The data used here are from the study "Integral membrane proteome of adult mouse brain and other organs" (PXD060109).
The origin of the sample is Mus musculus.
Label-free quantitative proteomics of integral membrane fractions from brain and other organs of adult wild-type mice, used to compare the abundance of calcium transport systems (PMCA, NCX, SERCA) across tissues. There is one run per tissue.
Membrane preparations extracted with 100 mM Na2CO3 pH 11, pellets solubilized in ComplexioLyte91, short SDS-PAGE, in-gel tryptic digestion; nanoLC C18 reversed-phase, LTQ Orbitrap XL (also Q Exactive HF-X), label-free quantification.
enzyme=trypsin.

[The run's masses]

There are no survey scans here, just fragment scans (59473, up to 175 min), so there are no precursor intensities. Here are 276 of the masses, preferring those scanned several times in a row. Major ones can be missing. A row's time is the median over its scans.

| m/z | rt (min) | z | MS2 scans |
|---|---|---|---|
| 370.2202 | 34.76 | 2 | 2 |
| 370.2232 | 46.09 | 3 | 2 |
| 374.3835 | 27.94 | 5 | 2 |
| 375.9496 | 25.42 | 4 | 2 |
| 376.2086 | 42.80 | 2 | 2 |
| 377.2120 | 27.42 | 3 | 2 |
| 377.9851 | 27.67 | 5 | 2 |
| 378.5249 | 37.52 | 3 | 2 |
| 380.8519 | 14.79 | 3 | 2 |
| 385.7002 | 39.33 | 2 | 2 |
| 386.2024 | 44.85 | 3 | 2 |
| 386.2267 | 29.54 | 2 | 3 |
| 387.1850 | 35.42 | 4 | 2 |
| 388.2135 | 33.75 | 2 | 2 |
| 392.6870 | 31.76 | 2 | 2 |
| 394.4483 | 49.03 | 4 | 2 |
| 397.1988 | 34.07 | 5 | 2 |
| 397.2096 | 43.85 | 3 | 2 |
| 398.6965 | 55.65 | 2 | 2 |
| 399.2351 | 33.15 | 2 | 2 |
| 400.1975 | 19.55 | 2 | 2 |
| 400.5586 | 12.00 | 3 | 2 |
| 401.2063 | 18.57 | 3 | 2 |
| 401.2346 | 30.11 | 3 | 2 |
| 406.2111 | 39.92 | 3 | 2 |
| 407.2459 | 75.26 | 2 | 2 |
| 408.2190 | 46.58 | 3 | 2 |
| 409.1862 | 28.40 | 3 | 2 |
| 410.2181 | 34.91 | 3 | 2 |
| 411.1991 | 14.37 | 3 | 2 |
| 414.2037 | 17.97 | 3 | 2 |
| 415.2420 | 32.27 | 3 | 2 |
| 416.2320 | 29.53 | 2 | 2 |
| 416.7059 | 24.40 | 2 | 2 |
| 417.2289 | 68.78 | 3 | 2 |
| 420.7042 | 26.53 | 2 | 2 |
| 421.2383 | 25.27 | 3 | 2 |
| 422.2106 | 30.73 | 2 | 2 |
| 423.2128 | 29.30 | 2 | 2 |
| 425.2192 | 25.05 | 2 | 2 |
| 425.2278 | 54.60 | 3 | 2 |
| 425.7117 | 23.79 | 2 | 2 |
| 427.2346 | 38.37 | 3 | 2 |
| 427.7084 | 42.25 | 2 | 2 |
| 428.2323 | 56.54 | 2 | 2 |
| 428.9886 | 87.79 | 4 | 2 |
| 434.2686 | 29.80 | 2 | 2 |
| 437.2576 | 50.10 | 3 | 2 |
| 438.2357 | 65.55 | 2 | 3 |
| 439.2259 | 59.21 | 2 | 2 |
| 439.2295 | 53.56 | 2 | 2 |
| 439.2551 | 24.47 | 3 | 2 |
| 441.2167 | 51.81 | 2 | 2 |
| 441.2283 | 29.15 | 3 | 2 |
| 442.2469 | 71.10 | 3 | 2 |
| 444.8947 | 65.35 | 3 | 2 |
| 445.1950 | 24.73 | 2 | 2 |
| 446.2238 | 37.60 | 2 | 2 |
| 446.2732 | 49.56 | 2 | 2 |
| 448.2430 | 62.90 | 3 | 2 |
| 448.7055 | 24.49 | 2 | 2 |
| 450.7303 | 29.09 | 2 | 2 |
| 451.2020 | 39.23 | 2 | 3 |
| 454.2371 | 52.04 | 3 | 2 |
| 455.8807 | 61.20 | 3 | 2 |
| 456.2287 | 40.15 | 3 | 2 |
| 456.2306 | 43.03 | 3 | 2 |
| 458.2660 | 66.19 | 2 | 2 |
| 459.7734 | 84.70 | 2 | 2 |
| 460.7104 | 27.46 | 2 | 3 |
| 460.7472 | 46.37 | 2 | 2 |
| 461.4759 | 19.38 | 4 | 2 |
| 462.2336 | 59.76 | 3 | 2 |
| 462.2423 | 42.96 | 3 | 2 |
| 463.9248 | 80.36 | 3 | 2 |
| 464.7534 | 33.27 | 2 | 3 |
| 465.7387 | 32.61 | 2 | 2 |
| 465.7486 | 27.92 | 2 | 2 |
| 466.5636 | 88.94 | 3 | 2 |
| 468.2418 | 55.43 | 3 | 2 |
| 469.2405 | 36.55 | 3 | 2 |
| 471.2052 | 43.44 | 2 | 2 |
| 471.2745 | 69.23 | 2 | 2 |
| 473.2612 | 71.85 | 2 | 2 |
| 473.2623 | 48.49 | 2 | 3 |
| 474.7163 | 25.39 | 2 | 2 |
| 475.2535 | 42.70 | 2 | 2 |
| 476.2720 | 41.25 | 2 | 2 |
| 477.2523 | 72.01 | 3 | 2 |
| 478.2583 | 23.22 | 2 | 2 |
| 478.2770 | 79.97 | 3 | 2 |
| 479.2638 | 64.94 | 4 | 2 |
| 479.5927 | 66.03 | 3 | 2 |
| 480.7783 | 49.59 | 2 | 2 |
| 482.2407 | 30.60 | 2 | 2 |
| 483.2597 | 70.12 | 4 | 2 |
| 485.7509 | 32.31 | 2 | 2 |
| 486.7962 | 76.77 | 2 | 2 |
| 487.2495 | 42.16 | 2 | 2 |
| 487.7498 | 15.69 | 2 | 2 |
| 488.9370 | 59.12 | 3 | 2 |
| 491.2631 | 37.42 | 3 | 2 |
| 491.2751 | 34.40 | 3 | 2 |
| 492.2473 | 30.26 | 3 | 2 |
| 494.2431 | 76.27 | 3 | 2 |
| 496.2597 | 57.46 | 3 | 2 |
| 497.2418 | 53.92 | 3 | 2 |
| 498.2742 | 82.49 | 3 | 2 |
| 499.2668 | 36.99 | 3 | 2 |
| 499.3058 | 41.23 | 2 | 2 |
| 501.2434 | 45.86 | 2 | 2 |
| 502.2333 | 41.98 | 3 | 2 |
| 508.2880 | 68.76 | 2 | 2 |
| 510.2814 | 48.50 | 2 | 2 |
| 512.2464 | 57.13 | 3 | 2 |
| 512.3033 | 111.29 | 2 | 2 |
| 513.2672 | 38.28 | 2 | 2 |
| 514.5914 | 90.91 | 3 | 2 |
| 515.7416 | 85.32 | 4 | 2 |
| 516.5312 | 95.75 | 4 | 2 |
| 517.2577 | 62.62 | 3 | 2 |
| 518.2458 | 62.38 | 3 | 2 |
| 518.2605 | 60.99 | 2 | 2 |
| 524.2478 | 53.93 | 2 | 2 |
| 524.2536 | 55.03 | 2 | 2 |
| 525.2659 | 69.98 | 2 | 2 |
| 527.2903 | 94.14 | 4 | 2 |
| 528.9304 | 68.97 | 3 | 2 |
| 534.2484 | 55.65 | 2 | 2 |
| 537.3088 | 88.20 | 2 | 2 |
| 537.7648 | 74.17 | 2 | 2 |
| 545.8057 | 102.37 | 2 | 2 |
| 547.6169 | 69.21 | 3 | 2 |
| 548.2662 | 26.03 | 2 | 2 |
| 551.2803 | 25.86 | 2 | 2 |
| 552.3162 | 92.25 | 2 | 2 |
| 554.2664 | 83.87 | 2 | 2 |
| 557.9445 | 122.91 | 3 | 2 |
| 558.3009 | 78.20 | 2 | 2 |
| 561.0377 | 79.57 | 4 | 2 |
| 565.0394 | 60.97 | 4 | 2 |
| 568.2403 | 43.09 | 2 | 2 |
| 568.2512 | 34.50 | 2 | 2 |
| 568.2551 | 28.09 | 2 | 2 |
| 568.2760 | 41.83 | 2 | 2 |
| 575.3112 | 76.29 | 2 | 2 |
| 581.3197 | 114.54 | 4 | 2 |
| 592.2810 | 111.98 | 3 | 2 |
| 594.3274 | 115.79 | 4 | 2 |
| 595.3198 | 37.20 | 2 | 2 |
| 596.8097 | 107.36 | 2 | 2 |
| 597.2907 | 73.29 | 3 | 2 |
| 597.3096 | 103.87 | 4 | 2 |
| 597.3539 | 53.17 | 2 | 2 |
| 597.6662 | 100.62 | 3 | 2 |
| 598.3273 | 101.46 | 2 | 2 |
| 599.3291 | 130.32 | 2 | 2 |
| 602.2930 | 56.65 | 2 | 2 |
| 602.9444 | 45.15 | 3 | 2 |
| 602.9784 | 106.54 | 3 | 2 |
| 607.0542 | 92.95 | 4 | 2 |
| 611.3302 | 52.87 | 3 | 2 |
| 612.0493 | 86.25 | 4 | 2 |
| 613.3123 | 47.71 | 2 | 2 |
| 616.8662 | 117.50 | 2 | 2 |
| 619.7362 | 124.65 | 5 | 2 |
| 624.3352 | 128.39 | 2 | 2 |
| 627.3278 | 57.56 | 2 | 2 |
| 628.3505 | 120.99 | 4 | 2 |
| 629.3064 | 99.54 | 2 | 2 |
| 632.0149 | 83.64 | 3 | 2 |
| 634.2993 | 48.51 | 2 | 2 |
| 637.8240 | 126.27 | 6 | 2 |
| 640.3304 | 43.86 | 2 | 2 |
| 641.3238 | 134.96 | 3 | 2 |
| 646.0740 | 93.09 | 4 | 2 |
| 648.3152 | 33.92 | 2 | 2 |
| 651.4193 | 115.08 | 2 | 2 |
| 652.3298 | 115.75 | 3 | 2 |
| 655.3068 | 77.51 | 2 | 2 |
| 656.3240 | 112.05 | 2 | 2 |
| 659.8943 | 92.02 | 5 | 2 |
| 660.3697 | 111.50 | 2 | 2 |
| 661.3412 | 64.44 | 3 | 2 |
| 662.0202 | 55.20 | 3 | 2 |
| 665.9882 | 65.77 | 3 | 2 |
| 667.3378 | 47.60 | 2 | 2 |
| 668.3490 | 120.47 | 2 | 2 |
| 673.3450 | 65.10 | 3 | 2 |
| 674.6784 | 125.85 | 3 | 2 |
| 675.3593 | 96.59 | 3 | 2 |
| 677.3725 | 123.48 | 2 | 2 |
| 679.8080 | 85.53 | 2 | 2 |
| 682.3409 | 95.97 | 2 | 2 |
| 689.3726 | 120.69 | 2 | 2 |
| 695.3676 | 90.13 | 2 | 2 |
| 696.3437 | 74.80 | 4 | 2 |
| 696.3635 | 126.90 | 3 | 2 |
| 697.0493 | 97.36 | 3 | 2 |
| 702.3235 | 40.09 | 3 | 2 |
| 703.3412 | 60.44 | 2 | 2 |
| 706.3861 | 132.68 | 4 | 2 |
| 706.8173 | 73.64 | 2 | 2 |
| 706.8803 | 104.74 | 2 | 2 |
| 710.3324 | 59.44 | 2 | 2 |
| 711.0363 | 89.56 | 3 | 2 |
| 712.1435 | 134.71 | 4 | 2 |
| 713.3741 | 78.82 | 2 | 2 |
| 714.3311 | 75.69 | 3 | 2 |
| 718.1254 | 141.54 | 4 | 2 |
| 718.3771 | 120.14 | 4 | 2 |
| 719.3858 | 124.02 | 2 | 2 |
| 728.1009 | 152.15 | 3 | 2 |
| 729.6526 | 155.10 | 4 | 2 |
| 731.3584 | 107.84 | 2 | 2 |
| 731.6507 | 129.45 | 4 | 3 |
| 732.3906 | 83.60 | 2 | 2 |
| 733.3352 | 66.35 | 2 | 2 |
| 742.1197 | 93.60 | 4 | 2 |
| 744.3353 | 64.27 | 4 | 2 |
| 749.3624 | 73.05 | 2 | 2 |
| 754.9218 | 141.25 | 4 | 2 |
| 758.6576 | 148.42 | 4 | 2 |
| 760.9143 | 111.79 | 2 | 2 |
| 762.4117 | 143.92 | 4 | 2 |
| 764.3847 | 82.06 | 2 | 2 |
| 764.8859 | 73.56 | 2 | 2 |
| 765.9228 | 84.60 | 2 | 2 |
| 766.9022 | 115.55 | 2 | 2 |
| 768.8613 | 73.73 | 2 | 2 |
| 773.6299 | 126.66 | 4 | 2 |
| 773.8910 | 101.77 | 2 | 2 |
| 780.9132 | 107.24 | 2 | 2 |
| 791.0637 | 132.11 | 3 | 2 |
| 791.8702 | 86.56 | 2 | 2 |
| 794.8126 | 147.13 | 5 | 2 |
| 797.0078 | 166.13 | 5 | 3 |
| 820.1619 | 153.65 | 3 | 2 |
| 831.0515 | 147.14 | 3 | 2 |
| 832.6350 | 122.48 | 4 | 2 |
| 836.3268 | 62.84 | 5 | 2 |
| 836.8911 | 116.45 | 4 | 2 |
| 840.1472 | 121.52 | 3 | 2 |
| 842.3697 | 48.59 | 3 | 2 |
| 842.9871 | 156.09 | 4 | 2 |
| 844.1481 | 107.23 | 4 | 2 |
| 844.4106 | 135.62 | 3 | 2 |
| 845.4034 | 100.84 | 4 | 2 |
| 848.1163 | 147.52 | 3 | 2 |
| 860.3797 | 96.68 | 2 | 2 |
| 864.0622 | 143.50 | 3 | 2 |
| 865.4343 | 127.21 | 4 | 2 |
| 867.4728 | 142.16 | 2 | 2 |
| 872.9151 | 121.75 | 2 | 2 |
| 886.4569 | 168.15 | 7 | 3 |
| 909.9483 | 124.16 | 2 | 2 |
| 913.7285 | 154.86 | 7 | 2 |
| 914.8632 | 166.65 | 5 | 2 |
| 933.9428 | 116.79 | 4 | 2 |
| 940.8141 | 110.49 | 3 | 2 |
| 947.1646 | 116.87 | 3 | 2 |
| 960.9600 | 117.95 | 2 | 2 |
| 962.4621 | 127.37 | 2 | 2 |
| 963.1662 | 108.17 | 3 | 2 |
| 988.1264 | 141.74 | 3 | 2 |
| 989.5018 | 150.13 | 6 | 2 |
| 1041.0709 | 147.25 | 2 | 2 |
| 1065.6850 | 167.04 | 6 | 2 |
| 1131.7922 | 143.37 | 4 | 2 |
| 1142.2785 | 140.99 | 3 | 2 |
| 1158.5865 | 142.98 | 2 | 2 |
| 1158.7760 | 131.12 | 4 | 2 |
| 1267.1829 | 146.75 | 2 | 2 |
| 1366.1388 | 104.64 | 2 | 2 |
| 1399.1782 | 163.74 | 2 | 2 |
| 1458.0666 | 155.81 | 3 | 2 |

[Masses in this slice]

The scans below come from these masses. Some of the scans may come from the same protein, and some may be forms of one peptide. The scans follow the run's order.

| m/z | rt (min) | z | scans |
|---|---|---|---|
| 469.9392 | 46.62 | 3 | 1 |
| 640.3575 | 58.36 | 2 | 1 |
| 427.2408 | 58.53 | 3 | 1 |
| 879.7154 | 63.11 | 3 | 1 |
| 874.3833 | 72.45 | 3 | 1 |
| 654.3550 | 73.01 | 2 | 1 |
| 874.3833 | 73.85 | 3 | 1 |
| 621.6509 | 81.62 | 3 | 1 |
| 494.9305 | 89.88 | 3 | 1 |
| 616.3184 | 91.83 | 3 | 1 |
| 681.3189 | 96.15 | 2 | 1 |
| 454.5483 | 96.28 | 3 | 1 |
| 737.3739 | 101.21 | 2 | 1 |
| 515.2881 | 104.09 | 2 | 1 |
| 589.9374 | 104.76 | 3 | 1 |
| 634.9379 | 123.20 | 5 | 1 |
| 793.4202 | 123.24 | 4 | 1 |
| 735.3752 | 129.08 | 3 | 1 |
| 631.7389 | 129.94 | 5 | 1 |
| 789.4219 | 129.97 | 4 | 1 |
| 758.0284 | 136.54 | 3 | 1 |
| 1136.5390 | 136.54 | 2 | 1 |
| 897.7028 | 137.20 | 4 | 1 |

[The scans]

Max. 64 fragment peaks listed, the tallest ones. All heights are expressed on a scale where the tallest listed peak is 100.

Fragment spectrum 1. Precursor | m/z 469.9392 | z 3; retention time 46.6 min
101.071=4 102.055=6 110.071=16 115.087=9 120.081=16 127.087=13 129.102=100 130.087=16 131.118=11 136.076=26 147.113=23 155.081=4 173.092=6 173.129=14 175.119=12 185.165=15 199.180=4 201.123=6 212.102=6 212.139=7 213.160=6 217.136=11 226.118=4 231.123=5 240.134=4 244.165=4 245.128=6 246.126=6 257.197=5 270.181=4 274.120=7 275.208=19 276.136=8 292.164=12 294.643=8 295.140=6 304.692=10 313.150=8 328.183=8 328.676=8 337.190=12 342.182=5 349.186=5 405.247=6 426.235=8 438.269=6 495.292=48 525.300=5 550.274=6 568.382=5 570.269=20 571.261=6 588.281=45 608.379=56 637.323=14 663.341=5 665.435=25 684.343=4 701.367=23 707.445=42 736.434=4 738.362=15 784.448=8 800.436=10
Best hit: M(ox)KPNTLVIGYKK (confidence 0.99)
Source protein: Solute carrier family 12 member 1 (Slc12a1, P55014)
Fragment ions:
y1 147.113
y2 275.208
y3 438.269
y4 495.292
y5 608.379
y5²⁺ 304.692
y6 707.445
b2 276.136
b5 588.281
b5²⁺ 294.643
b6 701.367
b7 800.436
y1-H2O 129.102
y1-NH3 130.087
y2-H2O 257.197
b2-CH4SO 212.139
b5-H2O 570.269
b5-NH3 571.261
b6-NH3 684.343
b6-H2O²⁺ 342.182
b7-CH4SO 736.434
int. LV-CO 185.165
int. PN 212.102
int. LV 213.160
int. VIG 270.181
int. YK 292.164
int. PNT-H2O 295.140
int. PNT 313.150
int. GYK 349.186
int. PNTL 426.235
int. PNTLV 525.300
Y immonium 136.076

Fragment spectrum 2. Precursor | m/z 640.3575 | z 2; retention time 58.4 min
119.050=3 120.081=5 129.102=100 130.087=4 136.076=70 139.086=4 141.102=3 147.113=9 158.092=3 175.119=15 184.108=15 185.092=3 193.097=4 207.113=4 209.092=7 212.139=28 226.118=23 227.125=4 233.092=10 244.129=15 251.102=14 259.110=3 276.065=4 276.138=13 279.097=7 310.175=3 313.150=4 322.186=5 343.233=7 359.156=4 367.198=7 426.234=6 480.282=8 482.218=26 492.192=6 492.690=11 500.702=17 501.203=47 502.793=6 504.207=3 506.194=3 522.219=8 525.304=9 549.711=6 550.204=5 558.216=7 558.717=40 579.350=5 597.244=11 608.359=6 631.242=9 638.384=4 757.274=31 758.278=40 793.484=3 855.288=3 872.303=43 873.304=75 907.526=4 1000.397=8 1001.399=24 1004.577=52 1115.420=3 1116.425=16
Compared with scan 1, this peptide measures about 128.10 Da lighter. Recurring here: scan 1's b2 and y1. Shifted by that mass: that scan's y3 to 310.175 (y2 here), y4 to 367.198 (y3 here), y5 to 480.282 (y4 here), y6 to 579.350 (y5 here).
Best hit: M(ox)KPNTLVIGYK (confidence 0.99)
Source protein: Solute carrier family 12 member 1 (Slc12a1, P55014)
Fragment ions:
y1 147.113
y2 310.175
y3 367.198
y4 480.282
y5 579.350
y7 793.484
y8 907.526
y9 1004.577
y9²⁺ 502.793
b2 276.138
y1-H2O 129.102
y1-NH3 130.087
b2-CH4SO 212.139
b2-NH3 259.110
parent-CH4SO²⁺ 608.359
Y immonium 136.076

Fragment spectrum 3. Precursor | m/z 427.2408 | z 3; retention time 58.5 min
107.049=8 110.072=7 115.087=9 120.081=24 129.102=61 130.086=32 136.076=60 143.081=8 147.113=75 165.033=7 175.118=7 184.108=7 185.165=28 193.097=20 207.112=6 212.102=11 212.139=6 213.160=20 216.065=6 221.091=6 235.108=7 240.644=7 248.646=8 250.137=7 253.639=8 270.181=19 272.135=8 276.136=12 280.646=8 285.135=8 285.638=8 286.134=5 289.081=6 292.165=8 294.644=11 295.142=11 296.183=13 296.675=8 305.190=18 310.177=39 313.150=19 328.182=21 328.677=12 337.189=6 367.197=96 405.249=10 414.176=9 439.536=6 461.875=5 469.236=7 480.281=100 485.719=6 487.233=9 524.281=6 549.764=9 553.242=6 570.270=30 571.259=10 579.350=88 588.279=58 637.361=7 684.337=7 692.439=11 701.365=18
The same neutral mass as scan 2, in a different charge state and at about the same time. Shared peaks include that scan's b2, y1, y2, y3, y4 and y5.
Best hit: M(ox)KPNTLVIGYK (confidence 0.99)
Source protein: Solute carrier family 12 member 1 (Slc12a1, P55014)
Fragment ions:
y1 147.113
y2 310.177
y3 367.197
y4 480.281
y4²⁺ 240.644
y5 579.350
y6 692.439
b2 276.136
b4 487.233
b5 588.279
b5²⁺ 294.644
b6 701.365
y1-H2O 129.102
y1-NH3 130.086
y2-H2O 292.165
b2-CH4SO 212.139
b5-CH4SO 524.281
b5-H2O 570.270
b5-NH3 571.259
b5-H2O²⁺ 285.638
b5-NH3²⁺ 286.134
b6-NH3 684.337
int. PN-CO 184.108
int. LV-CO 185.165
int. GY-CO 193.097
int. PN 212.102
int. LV 213.160
int. GY 221.091
int. VIG 270.181
int. PNT-H2O 295.142
int. PNT 313.150
Y immonium 136.076

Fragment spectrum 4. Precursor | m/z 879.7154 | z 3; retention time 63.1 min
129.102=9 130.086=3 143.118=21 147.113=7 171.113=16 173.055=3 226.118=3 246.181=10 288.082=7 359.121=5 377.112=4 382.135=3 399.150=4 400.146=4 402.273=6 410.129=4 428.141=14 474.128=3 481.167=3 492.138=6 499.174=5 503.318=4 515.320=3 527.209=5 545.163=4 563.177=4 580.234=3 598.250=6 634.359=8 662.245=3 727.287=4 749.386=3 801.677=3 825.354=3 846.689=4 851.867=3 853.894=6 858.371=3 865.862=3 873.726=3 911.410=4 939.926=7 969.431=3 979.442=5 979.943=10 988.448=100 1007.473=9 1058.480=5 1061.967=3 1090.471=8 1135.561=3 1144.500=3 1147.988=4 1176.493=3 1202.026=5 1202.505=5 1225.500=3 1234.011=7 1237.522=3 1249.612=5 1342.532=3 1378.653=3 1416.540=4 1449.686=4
Best hit: VAN(deam)GDGM(ox)PGDEQAENKEEDMTGVVK (confidence 0.98)
Source protein: Solute carrier family 12 member 1 (Slc12a1, P55014)
Fragment ions:
y1 147.113
y2 246.181
y4 402.273
y5 503.318
y6 634.359
y7 749.386
y9 1007.473
y10 1135.561
y11 1249.612
y12 1378.653
y13 1449.686
y15²⁺ 853.894
y16²⁺ 911.410
y17²⁺ 939.926
y18²⁺ 988.448
y19²⁺ 1061.967
y20²⁺ 1090.471
y21²⁺ 1147.988
y22²⁺ 1176.493
y23²⁺ 1234.011
y24³⁺ 846.689
b2 171.113
b7 662.245
y1-H2O 129.102
y1-NH3 130.086
y18-H2O²⁺ 979.442
y18-NH3²⁺ 979.943
y20-CH4SO²⁺ 1058.480
y22-CH4SO²⁺ 1144.500
y23-NH3²⁺ 1225.500
b7-CH4SO 598.250
a2 143.118
int. N(deam)G 173.055
int. N(deam)GD 288.082
int. AN(deam)GD 359.121
int. GDGM(ox) 377.112
int. PGDE 399.150
int. PGDEQ 527.209

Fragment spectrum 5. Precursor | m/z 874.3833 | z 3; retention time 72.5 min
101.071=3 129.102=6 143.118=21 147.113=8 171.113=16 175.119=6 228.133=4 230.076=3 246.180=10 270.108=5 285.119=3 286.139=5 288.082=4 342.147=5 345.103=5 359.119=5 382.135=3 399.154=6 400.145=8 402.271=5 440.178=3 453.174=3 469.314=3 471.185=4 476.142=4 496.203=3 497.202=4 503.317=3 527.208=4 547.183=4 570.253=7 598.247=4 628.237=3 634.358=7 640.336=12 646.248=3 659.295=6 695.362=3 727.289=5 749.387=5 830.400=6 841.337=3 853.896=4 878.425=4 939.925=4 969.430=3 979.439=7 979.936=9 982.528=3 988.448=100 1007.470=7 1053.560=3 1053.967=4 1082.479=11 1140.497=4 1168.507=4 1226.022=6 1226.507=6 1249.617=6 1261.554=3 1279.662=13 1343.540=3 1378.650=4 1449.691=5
Against scan 4, the neutral mass is about 16.00 Da lighter. Shared peaks include scan 4's y7, y9, y11, y12, y13, y15²⁺, y17²⁺ and y18²⁺. Moved by the same mass, divided by the ion's charge: that scan's b7 to 646.248, y19²⁺ to 1053.967, y20²⁺ to 1082.479, y22²⁺ to 1168.507, y23²⁺ to 1226.022.
Best hit: VAN(deam)GDGMPGDEQAENKEEDMTGVVK (confidence 0.99)
Source protein: Solute carrier family 12 member 1 (Slc12a1, P55014)
Fragment ions:
y1 147.113
y2 246.180
y4 402.271
y5 503.317
y6 634.358
y7 749.387
y8 878.425
y9 1007.470
y11 1249.617
y12 1378.650
y13 1449.691
y15²⁺ 853.896
y17²⁺ 939.925
y18²⁺ 988.448
y19²⁺ 1053.967
y20²⁺ 1082.479
y22²⁺ 1168.507
y23²⁺ 1226.022
b2 171.113
b3 286.139
b7 646.248
y1-H2O 129.102
y18-H2O²⁺ 979.439
y18-NH3²⁺ 979.936
b5-H2O 440.178
b6-H2O 497.202
b7-H2O 628.237
a2 143.118
int. GDG 230.076
int. PGD 270.108
int. N(deam)GD 288.082
int. N(deam)GDG 345.103
int. AN(deam)GD 359.119
int. PGDE 399.154
int. PGDEQ 527.208
int. PGDEQA 598.247
Q immonium 101.071

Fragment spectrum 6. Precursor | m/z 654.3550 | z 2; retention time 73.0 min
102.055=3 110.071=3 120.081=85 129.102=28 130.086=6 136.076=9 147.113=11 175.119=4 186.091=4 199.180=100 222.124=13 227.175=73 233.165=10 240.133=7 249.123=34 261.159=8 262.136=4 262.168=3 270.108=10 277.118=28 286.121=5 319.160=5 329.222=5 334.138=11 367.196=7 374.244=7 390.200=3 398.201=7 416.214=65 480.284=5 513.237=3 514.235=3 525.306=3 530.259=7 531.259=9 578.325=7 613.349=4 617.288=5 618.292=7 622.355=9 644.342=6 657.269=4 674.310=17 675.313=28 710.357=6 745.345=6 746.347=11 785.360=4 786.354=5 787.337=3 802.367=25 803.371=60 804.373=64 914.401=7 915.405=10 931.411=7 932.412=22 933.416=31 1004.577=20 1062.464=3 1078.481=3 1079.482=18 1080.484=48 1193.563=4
Best hit: (fo)-M(ox)KPNTLVIGYK (confidence 0.35) / M(ox)K(fo)PNTLVIGYK (confidence 0.05) / none of these (confidence 0.60)
These differ only in where the modification sits.
Source protein: Solute carrier family 12 member 1 (Slc12a1, P55014), if the peptide is right
Fragment ions, taking the likeliest candidate:
y1 147.113
y3 367.196
y4 480.284
y9 1004.577
y1-H2O 129.102
y1-NH3 130.086
b2-CH4SO 240.133
b2-H2O 286.121
parent-CH4SO²⁺ 622.355
Y immonium 136.076

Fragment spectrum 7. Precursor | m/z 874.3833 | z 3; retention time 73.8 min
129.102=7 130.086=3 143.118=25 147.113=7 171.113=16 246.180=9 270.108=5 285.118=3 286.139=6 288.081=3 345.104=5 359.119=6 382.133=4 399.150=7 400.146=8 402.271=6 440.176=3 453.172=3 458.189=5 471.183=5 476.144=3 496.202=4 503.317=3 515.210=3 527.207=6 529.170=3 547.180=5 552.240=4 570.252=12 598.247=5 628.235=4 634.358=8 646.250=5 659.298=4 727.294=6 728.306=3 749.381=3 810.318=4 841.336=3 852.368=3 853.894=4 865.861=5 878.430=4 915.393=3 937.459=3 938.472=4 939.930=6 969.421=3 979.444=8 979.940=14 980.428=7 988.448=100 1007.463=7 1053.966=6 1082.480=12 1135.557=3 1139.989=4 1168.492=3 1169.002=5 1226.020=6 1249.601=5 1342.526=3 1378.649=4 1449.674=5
The same precursor as scan 5. Shared peaks include that scan's y13, y15²⁺, y17²⁺, y18²⁺, y19²⁺, y20²⁺, y22²⁺ and y23²⁺.
Best hit: VAN(deam)GDGMPGDEQAENKEEDMTGVVK (confidence 0.99)
Source protein: Solute carrier family 12 member 1 (Slc12a1, P55014)
Fragment ions:
y1 147.113
y2 246.180
y4 402.271
y5 503.317
y6 634.358
y7 749.381
y8 878.430
y9 1007.463
y10 1135.557
y11 1249.601
y12 1378.649
y13 1449.674
y15²⁺ 853.894
y17²⁺ 939.930
y18²⁺ 988.448
y19²⁺ 1053.966
y20²⁺ 1082.480
y21²⁺ 1139.989
y22²⁺ 1168.492
y23²⁺ 1226.020
b2 171.113
b3 286.139
b5 458.189
b6 515.210
b7 646.250
y1-H2O 129.102
y1-NH3 130.086
y18-H2O²⁺ 979.444
y18-NH3²⁺ 979.940
b5-H2O 440.176
b7-H2O 628.235
a2 143.118
int. PGD 270.108
int. N(deam)GD 288.081
int. N(deam)GDG 345.104
int. AN(deam)GD 359.119
int. PGDE 399.150
int. PGDEQ 527.207
int. PGDEQA 598.247
y22²⁺ isotope 1169.002

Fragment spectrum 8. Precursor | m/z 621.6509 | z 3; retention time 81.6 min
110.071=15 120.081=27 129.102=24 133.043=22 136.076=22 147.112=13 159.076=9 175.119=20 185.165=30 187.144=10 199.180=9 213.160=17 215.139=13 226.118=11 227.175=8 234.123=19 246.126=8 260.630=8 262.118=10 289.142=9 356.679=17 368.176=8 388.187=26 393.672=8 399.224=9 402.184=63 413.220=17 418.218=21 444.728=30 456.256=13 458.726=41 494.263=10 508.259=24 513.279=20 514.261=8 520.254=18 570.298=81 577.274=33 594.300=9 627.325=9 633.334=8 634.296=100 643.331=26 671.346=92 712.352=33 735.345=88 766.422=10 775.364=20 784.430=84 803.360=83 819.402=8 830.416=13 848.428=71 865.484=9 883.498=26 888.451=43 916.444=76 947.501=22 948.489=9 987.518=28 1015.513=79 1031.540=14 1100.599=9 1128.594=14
Best hit: NFRPQC(cam)IVLTGGPM(ox)TR (confidence 0.85) / NFRPQC(cam)IVLTGGP(ox)MTR (confidence 0.15)
These differ only in where the modification sits.
Source protein: Solute carrier family 12 member 1 (Slc12a1, P55014)
Fragment ions, taking the likeliest candidate:
y1 175.119
y4 520.254
y4²⁺ 260.630
y5 577.274
y5²⁺ 289.142
y6 634.296
y7 735.345
y7²⁺ 368.176
y8 848.428
y9 947.501
b2 262.118
b3 418.218
b5 643.331
b6 803.360
b6²⁺ 402.184
b7 916.444
b7²⁺ 458.726
b8 1015.513
b8²⁺ 508.259
b9 1128.594
y4-CH4SO 456.256
y5-CH4SO 513.279
y6-CH4SO 570.298
y7-CH4SO 671.346
y8-CH4SO 784.430
y8-H2O 830.416
y9-CH4SO 883.498
b6-NH3²⁺ 393.672
a2 234.123
a6 775.364
a7 888.451
a8 987.518
a9 1100.599
int. TG 159.076
int. IV-CO 185.165
int. LT-CO 187.144
int. IV 213.160
int. LT 215.139
int. PQ 226.118
F immonium 120.081
C(cam) immonium 133.043

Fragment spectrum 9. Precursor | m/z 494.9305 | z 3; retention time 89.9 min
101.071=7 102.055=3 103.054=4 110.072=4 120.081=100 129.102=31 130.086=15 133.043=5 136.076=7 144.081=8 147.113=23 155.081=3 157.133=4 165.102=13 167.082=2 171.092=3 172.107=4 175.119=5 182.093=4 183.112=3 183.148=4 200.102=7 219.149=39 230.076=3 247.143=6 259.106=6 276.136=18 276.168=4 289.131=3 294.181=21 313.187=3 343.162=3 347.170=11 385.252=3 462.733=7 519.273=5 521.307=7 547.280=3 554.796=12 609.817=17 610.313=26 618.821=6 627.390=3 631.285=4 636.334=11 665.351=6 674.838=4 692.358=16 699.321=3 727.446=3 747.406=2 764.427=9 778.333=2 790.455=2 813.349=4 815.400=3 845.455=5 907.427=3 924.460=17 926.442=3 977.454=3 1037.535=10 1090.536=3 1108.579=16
Best hit: VFQALC(cam)KDNIFK (confidence 0.99)
Source protein: Solute carrier family 12 member 1 (Slc12a1, P55014)
Fragment ions:
y1 147.113
y2 294.181
y4 521.307
y5 636.334
y6 764.427
y7 924.460
y7²⁺ 462.733
y8 1037.535
y8²⁺ 519.273
y9 1108.579
y9²⁺ 554.796
y10²⁺ 618.821
y11²⁺ 692.358
b2 247.143
y1-H2O 129.102
y1-NH3 130.086
y2-H2O 276.168
y6-NH3 747.406
y7-NH3 907.427
y10-H2O²⁺ 609.817
y10-NH3²⁺ 610.313
a2 219.149
int. QA-CO 172.107
int. QA 200.102
int. DN 230.076
int. FQ 276.136
int. C(cam)K 289.131
int. QAL 313.187
int. DNI 343.162
int. FQA 347.170
Q immonium 101.071
F immonium 120.081
C(cam) immonium 133.043

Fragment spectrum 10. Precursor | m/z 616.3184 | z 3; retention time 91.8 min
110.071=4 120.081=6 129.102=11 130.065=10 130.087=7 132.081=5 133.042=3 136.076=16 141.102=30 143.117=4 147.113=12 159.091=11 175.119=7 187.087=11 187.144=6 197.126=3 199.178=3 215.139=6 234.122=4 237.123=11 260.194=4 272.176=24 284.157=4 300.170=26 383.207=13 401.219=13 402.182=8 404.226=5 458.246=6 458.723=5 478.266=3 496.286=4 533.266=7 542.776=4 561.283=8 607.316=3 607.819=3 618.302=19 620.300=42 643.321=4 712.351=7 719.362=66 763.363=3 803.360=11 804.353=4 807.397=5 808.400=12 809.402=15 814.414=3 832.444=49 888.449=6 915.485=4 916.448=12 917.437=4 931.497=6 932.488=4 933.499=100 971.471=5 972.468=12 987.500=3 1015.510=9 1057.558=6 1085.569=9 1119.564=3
Against scan 8, this peptide measures about 16.00 Da lighter. The peaks in common include that scan's b5, b6, b6²⁺, b7, b7²⁺, b8 and y1. Shifted by that mass: that scan's y5 to 561.283, y6 to 618.302, y7 to 719.362, y8 to 832.444, y9 to 931.497.
Best hit: NFRPQC(cam)IVLTGGPMTR (confidence 0.99)
Source protein: Solute carrier family 12 member 1 (Slc12a1, P55014)
Fragment ions:
y1 175.119
y5 561.283
y6 618.302
y7 719.362
y8 832.444
y9 931.497
b5 643.321
b6 803.360
b6²⁺ 402.182
b7 916.448
b7²⁺ 458.723
b8 1015.510
y8-H2O 814.414
b13-NH3²⁺ 712.351
a2 234.122
a7 888.449
F immonium 120.081
C(cam) immonium 133.042

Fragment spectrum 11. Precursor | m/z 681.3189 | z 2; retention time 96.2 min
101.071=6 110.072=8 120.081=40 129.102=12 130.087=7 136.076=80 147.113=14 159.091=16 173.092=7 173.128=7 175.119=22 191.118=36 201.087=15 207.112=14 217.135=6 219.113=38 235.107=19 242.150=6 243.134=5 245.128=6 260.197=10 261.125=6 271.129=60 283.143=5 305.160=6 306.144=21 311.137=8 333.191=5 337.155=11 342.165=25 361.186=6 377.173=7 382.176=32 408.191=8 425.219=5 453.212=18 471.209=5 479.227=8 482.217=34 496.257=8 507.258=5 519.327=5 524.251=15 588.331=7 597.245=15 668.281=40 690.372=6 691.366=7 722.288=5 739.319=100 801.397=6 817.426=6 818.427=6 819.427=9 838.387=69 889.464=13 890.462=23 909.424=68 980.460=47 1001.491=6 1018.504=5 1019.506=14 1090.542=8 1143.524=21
Best hit: AFYAAVAADC(cam)FR (confidence 0.99)
Source protein: Solute carrier family 12 member 1 (Slc12a1, P55014)
Fragment ions:
y1 175.119
y3 482.217
y4 597.245
y5 668.281
y6 739.319
y7 838.387
y8 909.424
y9 980.460
y10 1143.524
b2 219.113
b3 382.176
b4 453.212
b5 524.251
y2-NH3 305.160
y6-NH3 722.288
a2 191.118
a4 425.219
a5 496.257
int. YA-CO 207.112
int. YA 235.107
int. AAV 242.150
int. FY-CO 283.143
int. YAA 306.144
int. FY 311.137
F immonium 120.081
Y immonium 136.076

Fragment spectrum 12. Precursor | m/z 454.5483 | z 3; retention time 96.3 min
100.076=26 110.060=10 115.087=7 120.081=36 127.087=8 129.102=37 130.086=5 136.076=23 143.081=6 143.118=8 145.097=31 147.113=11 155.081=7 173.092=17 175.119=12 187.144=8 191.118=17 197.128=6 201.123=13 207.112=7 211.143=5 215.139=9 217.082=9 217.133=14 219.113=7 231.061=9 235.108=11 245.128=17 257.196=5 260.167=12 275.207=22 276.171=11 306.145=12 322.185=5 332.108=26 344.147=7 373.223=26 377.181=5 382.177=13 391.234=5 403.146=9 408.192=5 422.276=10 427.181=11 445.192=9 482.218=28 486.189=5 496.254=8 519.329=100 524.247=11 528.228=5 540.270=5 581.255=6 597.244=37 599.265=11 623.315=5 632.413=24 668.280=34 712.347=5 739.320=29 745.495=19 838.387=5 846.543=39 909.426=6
Same neutral mass as scan 11, in a different charge state and at about the same time. The peaks in common include that scan's b5, y1, y3, y4, y5, y6, y7 and y8.
Best hit: AFYAAVAADC(cam)FR (confidence 0.99)
Source protein: Solute carrier family 12 member 1 (Slc12a1, P55014)
Fragment ions:
y1 175.119
y2 322.185
y3 482.218
y4 597.244
y5 668.280
y6 739.320
y7 838.387
y8 909.426
b2 219.113
b3 382.177
b5 524.247
b6 623.315
a2 191.118
a5 496.254
int. YAA 306.145
F immonium 120.081
Y immonium 136.076
Another precursor seems to contribute: ATDDITLLPFKK, 3+, precursor 454.59. Ions: y1 147.113, b2 173.092, y2 275.207, b4 403.146, y3 422.276, y4 519.329, y5 632.413, y6 745.495, y7 846.543

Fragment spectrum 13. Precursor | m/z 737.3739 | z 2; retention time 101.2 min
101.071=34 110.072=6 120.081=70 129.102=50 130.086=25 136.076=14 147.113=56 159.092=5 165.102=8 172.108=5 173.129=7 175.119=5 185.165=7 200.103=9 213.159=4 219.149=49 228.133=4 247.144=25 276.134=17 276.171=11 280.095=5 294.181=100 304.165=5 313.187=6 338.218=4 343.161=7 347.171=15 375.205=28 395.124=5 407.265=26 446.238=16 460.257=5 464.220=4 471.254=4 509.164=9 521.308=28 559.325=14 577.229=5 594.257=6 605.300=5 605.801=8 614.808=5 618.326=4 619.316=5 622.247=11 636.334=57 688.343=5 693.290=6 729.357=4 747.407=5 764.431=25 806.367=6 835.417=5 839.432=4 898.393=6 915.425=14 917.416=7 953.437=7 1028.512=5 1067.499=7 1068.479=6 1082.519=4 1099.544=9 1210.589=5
Compared with scan 9, the neutral mass is about 9.04 Da lighter. The peaks in common include scan 9's b2, y1, y2, y4, y5 and y6. Moved by the same mass: that scan's y7 to 915.425, y8 to 1028.512, y9 to 1099.544.
Best hit: VFQALC(triox)KDNIFK (confidence 0.90)
Source protein: Solute carrier family 12 member 1 (Slc12a1, P55014)
Fragment ions:
y1 147.113
y2 294.181
y3 407.265
y4 521.308
y5 636.334
y6 764.431
y7 915.425
y8 1028.512
y9 1099.544
b2 247.144
b3 375.205
b4 446.238
b5 559.325
b8 953.437
y1-H2O 129.102
y1-NH3 130.086
y2-H2O 276.171
y5-H2O 618.326
y5-NH3 619.316
y6-NH3 747.407
y7-NH3 898.393
y9-NH3 1082.519
y10-NH3 1210.589
y10-H2O²⁺ 605.300
b6-NH3 693.290
a2 219.149
int. QA-CO 172.108
int. QA 200.103
int. NI 228.133
int. FQ 276.134
int. C(triox)K 280.095
int. QAL 313.187
int. DNI 343.161
int. FQA 347.171
int. C(triox)KD 395.124
int. FQAL 460.257
int. ALC(triox)K 464.220
int. KDNI 471.254
int. C(triox)KDN 509.164
Q immonium 101.071
F immonium 120.081

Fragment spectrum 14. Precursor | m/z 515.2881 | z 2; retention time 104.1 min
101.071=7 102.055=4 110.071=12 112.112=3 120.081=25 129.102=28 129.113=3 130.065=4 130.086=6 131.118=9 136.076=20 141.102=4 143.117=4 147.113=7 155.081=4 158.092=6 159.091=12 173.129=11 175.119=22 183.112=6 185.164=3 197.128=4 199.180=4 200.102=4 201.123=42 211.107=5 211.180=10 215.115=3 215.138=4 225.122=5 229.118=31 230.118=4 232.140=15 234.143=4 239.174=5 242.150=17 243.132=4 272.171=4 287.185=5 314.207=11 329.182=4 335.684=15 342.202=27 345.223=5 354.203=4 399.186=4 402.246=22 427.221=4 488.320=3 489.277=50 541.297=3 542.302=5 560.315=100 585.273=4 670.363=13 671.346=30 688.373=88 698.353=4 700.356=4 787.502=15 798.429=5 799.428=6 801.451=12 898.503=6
Best hit: (fo)-SLLQASGLGR (confidence 0.90)
Source protein: Solute carrier family 12 member 1 (Slc12a1, P55014)
Fragment ions:
y1 175.119
y2 232.140
y3 345.223
y4 402.246
y5 489.277
y6 560.315
y7 688.373
y8 801.451
b2 229.118
b3 342.202
b5 541.297
b8 798.429
y1-NH3 158.092
y2-NH3 215.115
y6-H2O 542.302
y7-H2O 670.363
y7-NH3 671.346
y7-H2O²⁺ 335.684
b2-H2O 211.107
a2 201.123
a3 314.207
int. QA 200.102
int. LQ 242.150
int. ASGL 329.182
Q immonium 101.071
R immonium 129.113

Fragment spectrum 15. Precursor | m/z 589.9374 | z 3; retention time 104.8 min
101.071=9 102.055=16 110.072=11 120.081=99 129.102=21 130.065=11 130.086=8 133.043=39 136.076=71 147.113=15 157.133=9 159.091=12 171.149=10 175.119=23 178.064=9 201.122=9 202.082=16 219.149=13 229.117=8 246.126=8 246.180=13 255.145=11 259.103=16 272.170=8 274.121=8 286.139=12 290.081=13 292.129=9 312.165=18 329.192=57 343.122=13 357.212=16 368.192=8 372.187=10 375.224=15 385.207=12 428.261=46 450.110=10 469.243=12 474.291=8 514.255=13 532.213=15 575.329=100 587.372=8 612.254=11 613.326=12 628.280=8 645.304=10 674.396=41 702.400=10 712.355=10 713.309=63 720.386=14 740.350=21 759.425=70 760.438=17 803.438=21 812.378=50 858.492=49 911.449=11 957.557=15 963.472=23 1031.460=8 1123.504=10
Best hit: NSGLC(cam)IC(cam)C(cam)EVFVGPR (confidence 0.99)
Source protein: Solute carrier family 12 member 1 (Slc12a1, P55014)
Fragment ions:
y1 175.119
y2 272.170
y3 329.192
y4 428.261
y5 575.329
y6 674.396
y7 803.438
y8 963.472
y9 1123.504
b2 202.082
b3 259.103
b4 372.187
b5 532.213
b6 645.304
y2-NH3 255.145
y3-NH3 312.165
b6-NH3 628.280
int. C(cam)C(cam)E 450.110
E immonium 102.055
F immonium 120.081
C(cam) immonium 133.043

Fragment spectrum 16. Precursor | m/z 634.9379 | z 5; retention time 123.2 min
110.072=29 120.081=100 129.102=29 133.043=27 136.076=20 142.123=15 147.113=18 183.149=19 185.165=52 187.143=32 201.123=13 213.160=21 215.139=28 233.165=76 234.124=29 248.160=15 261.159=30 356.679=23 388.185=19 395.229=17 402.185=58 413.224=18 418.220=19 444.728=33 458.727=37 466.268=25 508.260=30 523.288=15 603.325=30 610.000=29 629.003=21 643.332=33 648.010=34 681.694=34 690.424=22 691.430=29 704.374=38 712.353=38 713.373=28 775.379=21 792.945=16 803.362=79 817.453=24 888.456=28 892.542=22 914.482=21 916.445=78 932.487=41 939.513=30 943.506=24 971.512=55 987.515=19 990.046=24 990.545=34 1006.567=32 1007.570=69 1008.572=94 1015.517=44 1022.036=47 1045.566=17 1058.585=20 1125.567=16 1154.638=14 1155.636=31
Compared with scan 8, this peptide measures about 1307.72 Da heavier. Shared peaks include that scan's b3, b5, b6, b6²⁺, b7, b7²⁺, b8 and b8²⁺. Shifted by that mass, divided by the ion's charge: scan 8's y7²⁺ to 1022.036 (y19²⁺ here).
Best hit: NFRPQC(cam)IVLTGGPM(ox)TRPALLDITHAFTK (confidence 0.99)
Source protein: Solute carrier family 12 member 1 (Slc12a1, P55014)
Fragment ions:
y1 147.113
y2 248.160
y3 395.229
y4 466.268
y5 603.325
y6 704.374
y7 817.453
y8 932.487
y9 1045.566
y9²⁺ 523.288
y16³⁺ 610.000
y17³⁺ 629.003
y19²⁺ 1022.036
y19³⁺ 681.694
b3 418.220
b5 643.332
b6 803.362
b6²⁺ 402.185
b7 916.445
b7²⁺ 458.727
b8 1015.517
b8²⁺ 508.260
y1-H2O 129.102
y19-CH4SO²⁺ 990.046
b13-NH3²⁺ 712.353
a2 234.124
a7 888.456
a8 987.515
int. IV-CO 185.165
int. LT-CO 187.143
int. IV 213.160
int. LT 215.139
H immonium 110.072
F immonium 120.081
C(cam) immonium 133.043
y19-CH4SO²⁺ isotope 990.545

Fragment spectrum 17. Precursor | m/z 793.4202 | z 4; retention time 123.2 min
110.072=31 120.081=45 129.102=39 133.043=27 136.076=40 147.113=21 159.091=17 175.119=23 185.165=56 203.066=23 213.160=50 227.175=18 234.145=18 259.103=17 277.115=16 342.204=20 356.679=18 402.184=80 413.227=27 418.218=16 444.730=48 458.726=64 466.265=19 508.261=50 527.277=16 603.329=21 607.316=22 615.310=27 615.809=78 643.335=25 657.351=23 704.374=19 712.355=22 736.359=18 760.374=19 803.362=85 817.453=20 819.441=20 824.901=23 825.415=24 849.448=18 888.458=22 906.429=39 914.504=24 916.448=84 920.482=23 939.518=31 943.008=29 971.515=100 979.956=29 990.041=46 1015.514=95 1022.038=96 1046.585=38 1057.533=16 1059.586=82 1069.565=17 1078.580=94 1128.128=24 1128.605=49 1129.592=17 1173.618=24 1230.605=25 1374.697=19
The same neutral mass as scan 16, at another charge and at about the same time. The peaks in common include that scan's b8, b8²⁺, y1, y4, y5, y6, y7 and y19²⁺.
Best hit: NFRPQC(cam)IVLTGGPM(ox)TRPALLDITHAFTK (confidence 0.99)
Source protein: Solute carrier family 12 member 1 (Slc12a1, P55014)
Fragment ions:
y1 147.113
y4 466.265
y5 603.329
y6 704.374
y7 817.453
y16²⁺ 914.504
y17²⁺ 943.008
y18²⁺ 971.515
y19²⁺ 1022.038
y20²⁺ 1078.580
y21²⁺ 1128.128
b3 418.218
b5 643.335
b6 803.362
b6²⁺ 402.184
b7 916.448
b7²⁺ 458.726
b8 1015.514
b8²⁺ 508.261
b9 1128.605
y1-H2O 129.102
y18-CH4SO²⁺ 939.518
y19-CH4SO²⁺ 990.041
y20-CH4SO²⁺ 1046.585
y20-H2O²⁺ 1069.565
b13-NH3²⁺ 712.355
int. IV-CO 185.165
int. IV 213.160
int. LL 227.175
int. LLD 342.204
H immonium 110.072
F immonium 120.081
C(cam) immonium 133.043

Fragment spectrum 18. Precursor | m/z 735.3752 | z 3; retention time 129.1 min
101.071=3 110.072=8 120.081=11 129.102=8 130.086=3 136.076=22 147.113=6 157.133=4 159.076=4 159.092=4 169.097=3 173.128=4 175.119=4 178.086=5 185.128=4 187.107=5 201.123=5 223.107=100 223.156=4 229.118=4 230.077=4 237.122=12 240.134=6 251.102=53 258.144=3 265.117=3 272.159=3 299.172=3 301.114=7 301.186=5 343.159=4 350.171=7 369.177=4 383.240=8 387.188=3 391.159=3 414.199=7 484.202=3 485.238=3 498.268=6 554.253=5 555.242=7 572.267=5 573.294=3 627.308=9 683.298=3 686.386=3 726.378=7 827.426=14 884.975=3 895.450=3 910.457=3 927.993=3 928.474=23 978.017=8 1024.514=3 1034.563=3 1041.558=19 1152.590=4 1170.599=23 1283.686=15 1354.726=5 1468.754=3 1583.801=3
Best hit: SYVSALDNALELTTVEDHVK (confidence 0.99)
Source protein: Solute carrier family 12 member 1 (Slc12a1, P55014)
Fragment ions:
y1 147.113
y3 383.240
y4 498.268
y5 627.308
y6 726.378
y7 827.426
y8 928.474
y9 1041.558
y10 1170.599
y11 1283.686
y12 1354.726
y13 1468.754
y14 1583.801
b2 251.102
b3 350.171
y1-H2O 129.102
y1-NH3 130.086
y8-H2O 910.457
y10-H2O 1152.590
a2 223.107
int. AL-CO 157.133
int. SA 159.076
int. VS-H2O 169.097
int. TV-CO 173.128
int. AL 185.128
int. VS 187.107
int. TV 201.123
int. LD 229.118
int. DN 230.077
int. VSA-H2O 240.134
int. VSA 258.144
int. SAL 272.159
int. NAL 299.172
int. DNA 301.114
int. LDN 343.159
int. SALD 387.188
int. ALDN 414.199
H immonium 110.072
Y immonium 136.076

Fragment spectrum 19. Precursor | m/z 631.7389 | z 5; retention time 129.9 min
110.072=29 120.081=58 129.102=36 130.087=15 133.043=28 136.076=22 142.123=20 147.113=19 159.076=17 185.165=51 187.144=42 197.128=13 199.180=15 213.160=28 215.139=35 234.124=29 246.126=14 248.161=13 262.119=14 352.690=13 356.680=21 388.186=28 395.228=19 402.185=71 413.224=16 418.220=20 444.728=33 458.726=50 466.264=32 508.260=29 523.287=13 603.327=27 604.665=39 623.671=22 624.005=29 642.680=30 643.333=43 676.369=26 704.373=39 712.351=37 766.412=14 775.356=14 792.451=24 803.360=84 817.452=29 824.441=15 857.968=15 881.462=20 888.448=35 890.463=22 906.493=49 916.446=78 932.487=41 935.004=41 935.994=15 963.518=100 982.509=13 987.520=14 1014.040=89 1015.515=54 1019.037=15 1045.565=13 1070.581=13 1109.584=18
Against scan 17, this peptide measures about 15.99 Da lighter. Recurring here: scan 17's b7²⁺, b8, b8²⁺, y1, y4, y5, y6 and y7. Shifted by that mass, divided by the ion's charge: scan 17's y16²⁺ to 906.493, y17²⁺ to 935.004, y18²⁺ to 963.518, y19²⁺ to 1014.040, y20²⁺ to 1070.581.
Best hit: NFRPQC(cam)IVLTGGPMTRPALLDITHAFTK (confidence 0.99)
Source protein: Solute carrier family 12 member 1 (Slc12a1, P55014)
Fragment ions:
y1 147.113
y2 248.161
y3 395.228
y4 466.264
y5 603.327
y6 704.373
y6²⁺ 352.690
y7 817.452
y8 932.487
y9 1045.565
y9²⁺ 523.287
y14²⁺ 792.451
y15²⁺ 857.968
y16²⁺ 906.493
y16³⁺ 604.665
y17²⁺ 935.004
y17³⁺ 623.671
y18²⁺ 963.518
y18³⁺ 642.680
y19²⁺ 1014.040
y19³⁺ 676.369
y20²⁺ 1070.581
b2 262.119
b3 418.220
b5 643.333
b6 803.360
b6²⁺ 402.185
b7 916.446
b7²⁺ 458.726
b8 1015.515
b8²⁺ 508.260
y1-H2O 129.102
y1-NH3 130.087
a2 234.124
a7 888.448
a8 987.520
int. TG 159.076
int. IV-CO 185.165
int. LT-CO 187.144
int. LT-H2O 197.128
int. IV 213.160
int. LT 215.139
H immonium 110.072
F immonium 120.081
C(cam) immonium 133.043
y17³⁺ isotope 624.005

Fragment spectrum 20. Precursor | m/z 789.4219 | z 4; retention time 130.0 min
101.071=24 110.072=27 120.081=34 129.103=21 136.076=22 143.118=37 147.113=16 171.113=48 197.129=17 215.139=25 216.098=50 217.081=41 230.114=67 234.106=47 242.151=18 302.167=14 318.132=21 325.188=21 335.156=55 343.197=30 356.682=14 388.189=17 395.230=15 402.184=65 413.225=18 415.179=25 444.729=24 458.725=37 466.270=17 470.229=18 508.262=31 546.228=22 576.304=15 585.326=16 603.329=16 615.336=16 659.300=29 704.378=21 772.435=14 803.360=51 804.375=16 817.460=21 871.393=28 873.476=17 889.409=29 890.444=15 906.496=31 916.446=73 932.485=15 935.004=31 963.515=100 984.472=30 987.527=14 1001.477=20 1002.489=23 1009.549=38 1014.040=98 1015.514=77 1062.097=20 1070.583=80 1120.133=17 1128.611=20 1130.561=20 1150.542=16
Same neutral mass as scan 19, at another charge and at about the same time. The peaks in common include that scan's y6, y7, y8, y16²⁺, y17²⁺, y18²⁺, y19²⁺ and y20²⁺.
Best hit: NFRPQC(cam)IVLTGGPMTRPALLDITHAFTK (confidence 0.99)
Source protein: Solute carrier family 12 member 1 (Slc12a1, P55014)
Fragment ions:
y1 147.113
y3 395.230
y4 466.270
y5 603.329
y5²⁺ 302.167
y6 704.378
y7 817.460
y8 932.485
y16²⁺ 906.496
y17²⁺ 935.004
y18²⁺ 963.515
y19²⁺ 1014.040
y20²⁺ 1070.583
y21²⁺ 1120.133
b6 803.360
b6²⁺ 402.184
b7 916.446
b7²⁺ 458.725
b8 1015.514
b8²⁺ 508.262
b9 1128.611
b10²⁺ 615.336
y1-H2O 129.103
y5-H2O 585.326
a8 987.527
int. LT-H2O 197.129
int. LT 215.139
int. TGG 216.098
Q immonium 101.071
H immonium 110.072
F immonium 120.081

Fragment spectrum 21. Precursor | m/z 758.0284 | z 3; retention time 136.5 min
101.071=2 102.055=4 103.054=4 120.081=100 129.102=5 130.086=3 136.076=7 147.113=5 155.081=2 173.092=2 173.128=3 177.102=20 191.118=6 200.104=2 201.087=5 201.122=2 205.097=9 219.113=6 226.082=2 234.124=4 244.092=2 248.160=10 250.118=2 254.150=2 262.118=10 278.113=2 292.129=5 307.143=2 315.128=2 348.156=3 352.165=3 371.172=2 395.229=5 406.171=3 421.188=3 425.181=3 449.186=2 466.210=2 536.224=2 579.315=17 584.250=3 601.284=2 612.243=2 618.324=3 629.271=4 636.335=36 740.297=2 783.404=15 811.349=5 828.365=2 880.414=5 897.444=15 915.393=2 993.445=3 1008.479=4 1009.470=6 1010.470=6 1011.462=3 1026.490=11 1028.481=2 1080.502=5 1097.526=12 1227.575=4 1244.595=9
Best hit: GFFNYQASIFAENFGPSFTK (confidence 0.99)
Source protein: Solute carrier family 12 member 1 (Slc12a1, P55014)
Fragment ions:
y1 147.113
y2 248.160
y3 395.229
y5 579.315
y6 636.335
y7 783.404
y8 897.444
y9 1026.490
y10 1097.526
y11 1244.595
b2 205.097
b3 352.165
b4 466.210
b5 629.271
b7 828.365
b8 915.393
b9 1028.481
y1-H2O 129.102
y1-NH3 130.086
y6-H2O 618.324
y8-NH3 880.414
y9-H2O 1008.479
y9-NH3 1009.470
y10-NH3 1080.502
y11-NH3 1227.575
b4-NH3 449.186
b5-NH3 612.243
b6-NH3 740.297
b9-H2O 1010.470
b9-NH3 1011.462
a2 177.102
int. GP 155.081
int. AE-CO 173.092
int. SI-CO 173.128
int. FA-CO 191.118
int. QA 200.104
int. AE 201.087
int. SI 201.122
int. FA 219.113
int. EN-H2O 226.082
int. FN-CO 234.124
int. EN 244.092
int. NY-CO 250.118
int. FN 262.118
int. NY 278.113
int. YQ 292.129
int. AEN 315.128
int. FAE 348.156
int. NYQ 406.171
int. FNY 425.181
Q immonium 101.071
E immonium 102.055
F immonium 120.081
Y immonium 136.076

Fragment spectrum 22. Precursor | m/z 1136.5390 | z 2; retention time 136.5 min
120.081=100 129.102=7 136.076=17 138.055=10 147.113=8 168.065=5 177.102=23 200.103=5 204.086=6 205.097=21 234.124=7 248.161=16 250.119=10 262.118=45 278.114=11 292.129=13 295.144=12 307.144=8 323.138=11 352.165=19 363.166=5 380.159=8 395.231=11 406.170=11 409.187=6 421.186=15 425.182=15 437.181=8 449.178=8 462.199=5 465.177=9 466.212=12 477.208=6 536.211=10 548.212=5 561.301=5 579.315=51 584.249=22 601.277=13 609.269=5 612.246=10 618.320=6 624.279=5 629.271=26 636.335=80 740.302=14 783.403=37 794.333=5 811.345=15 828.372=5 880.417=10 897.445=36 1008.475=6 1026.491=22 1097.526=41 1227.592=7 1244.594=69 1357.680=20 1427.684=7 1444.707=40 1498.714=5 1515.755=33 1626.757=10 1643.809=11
The same neutral mass as scan 21, at another charge and at about the same time. Shared peaks include that scan's y3, y5, y6, y7, y8, y9, y10 and y11.
Best hit: GFFNYQASIFAENFGPSFTK (confidence 0.99)
Source protein: Solute carrier family 12 member 1 (Slc12a1, P55014)
Fragment ions:
y1 147.113
y2 248.161
y3 395.231
y5 579.315
y6 636.335
y7 783.403
y8 897.445
y9 1026.491
y10 1097.526
y11 1244.594
y12 1357.680
y13 1444.707
y14 1515.755
y15 1643.809
b2 205.097
b3 352.165
b4 466.212
b5 629.271
b7 828.372
y1-H2O 129.102
y5-H2O 561.301
y6-H2O 618.320
y8-NH3 880.417
y9-H2O 1008.475
y13-NH3 1427.684
y14-NH3 1498.714
b4-NH3 449.178
b5-NH3 612.246
b6-NH3 740.302
b7-NH3 811.345
a2 177.102
a5 601.277
int. QA 200.103
int. FN-CO 234.124
int. NY-CO 250.119
int. FN 262.118
int. NY 278.114
int. YQ 292.129
int. FF 295.144
int. YQA 363.166
int. NYQ 406.170
int. FFN 409.187
int. FNY 425.182
int. FAEN 462.199
int. NYQA 477.208
F immonium 120.081
Y immonium 136.076

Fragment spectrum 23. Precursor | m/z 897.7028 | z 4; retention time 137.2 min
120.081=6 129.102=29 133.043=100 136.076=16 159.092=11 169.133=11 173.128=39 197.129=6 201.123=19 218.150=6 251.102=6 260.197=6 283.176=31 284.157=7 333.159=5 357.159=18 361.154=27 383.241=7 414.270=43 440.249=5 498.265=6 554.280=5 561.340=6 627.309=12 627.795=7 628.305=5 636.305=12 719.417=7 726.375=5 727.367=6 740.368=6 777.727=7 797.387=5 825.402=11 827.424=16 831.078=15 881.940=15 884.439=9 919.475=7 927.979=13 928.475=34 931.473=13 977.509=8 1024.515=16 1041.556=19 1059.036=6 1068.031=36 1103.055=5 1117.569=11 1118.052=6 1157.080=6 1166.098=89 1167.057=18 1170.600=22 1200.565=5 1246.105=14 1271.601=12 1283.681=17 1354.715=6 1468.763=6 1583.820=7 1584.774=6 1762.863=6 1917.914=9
Against scan 18, this peptide measures about 1383.68 Da heavier. The peaks in common include that scan's y6, y7, y8, y9, y10, y11, y12 and y13.
Best hit: KPDVNWGSSTQALSYVSALDNALELTTVEDHVK (confidence 0.99)
Source protein: Solute carrier family 12 member 1 (Slc12a1, P55014)
Fragment ions:
y3 383.241
y4 498.265
y5 627.309
y6 726.375
y7 827.424
y8 928.475
y9 1041.556
y10 1170.600
y11 1283.681
y12 1354.715
y13 1468.763
y17²⁺ 927.979
y18²⁺ 977.509
y19²⁺ 1059.036
b4 440.249
b6 740.368
b7 797.387
b8 884.439
b11 1200.565
b12 1271.601
b12²⁺ 636.305
y1-H2O 129.102
y9-NH3 1024.515
y17-NH3²⁺ 919.475
b12-NH3²⁺ 627.795
b14-H2O²⁺ 727.367
Y immonium 136.076
W immonium 159.092

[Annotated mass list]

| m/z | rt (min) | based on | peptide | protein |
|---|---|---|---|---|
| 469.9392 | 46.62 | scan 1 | M(ox)KPNTLVIGYKK | Slc12a1 |
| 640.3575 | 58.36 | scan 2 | M(ox)KPNTLVIGYK | Slc12a1 |
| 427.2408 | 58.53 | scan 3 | M(ox)KPNTLVIGYK | Slc12a1 |
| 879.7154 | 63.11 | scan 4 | VAN(deam)GDGM(ox)PGDEQAENKEEDMTGVVK | Slc12a1 |
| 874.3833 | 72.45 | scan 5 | VAN(deam)GDGMPGDEQAENKEEDMTGVVK | Slc12a1 |
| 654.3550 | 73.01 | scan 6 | (fo)-M(ox)KPNTLVIGYK (only a guess) | Slc12a1, if the peptide is right |
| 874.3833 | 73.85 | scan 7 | VAN(deam)GDGMPGDEQAENKEEDMTGVVK | Slc12a1 |
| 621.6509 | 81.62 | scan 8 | NFRPQC(cam)IVLTGGPM(ox)TR (site uncertain) | Slc12a1 |
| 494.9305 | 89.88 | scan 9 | VFQALC(cam)KDNIFK | Slc12a1 |
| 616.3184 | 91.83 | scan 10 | NFRPQC(cam)IVLTGGPMTR | Slc12a1 |
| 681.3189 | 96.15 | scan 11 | AFYAAVAADC(cam)FR | Slc12a1 |
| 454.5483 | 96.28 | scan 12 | AFYAAVAADC(cam)FR | Slc12a1 |
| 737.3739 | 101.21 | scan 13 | VFQALC(triox)KDNIFK | Slc12a1 |
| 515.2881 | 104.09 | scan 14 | (fo)-SLLQASGLGR | Slc12a1 |
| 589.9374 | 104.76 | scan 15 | NSGLC(cam)IC(cam)C(cam)EVFVGPR | Slc12a1 |
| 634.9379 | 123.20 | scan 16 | NFRPQC(cam)IVLTGGPM(ox)TRPALLDITHAFTK | Slc12a1 |
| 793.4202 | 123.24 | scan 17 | NFRPQC(cam)IVLTGGPM(ox)TRPALLDITHAFTK | Slc12a1 |
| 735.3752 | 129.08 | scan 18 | SYVSALDNALELTTVEDHVK | Slc12a1 |
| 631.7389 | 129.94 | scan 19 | NFRPQC(cam)IVLTGGPMTRPALLDITHAFTK | Slc12a1 |
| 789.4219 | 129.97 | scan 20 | NFRPQC(cam)IVLTGGPMTRPALLDITHAFTK | Slc12a1 |
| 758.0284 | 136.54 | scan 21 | GFFNYQASIFAENFGPSFTK | Slc12a1 |
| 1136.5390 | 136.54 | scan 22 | GFFNYQASIFAENFGPSFTK | Slc12a1 |
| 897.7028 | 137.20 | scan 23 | KPDVNWGSSTQALSYVSALDNALELTTVEDHVK | Slc12a1 |

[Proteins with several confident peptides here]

- Scans 1, 2, 3, 4, 5, 7, 8, 9, 10, 11, 12, 13, 14, 15, 16, 17, 18, 19, 20, 21, 22 and 23: 12 peptides of Solute carrier family 12 member 1 (Slc12a1, P55014). These scans cover residues 148-172, 353-372, 514-525, 642-717, 742-753 and 758-779 of its 1095 residues. Scan 6 may belong here too.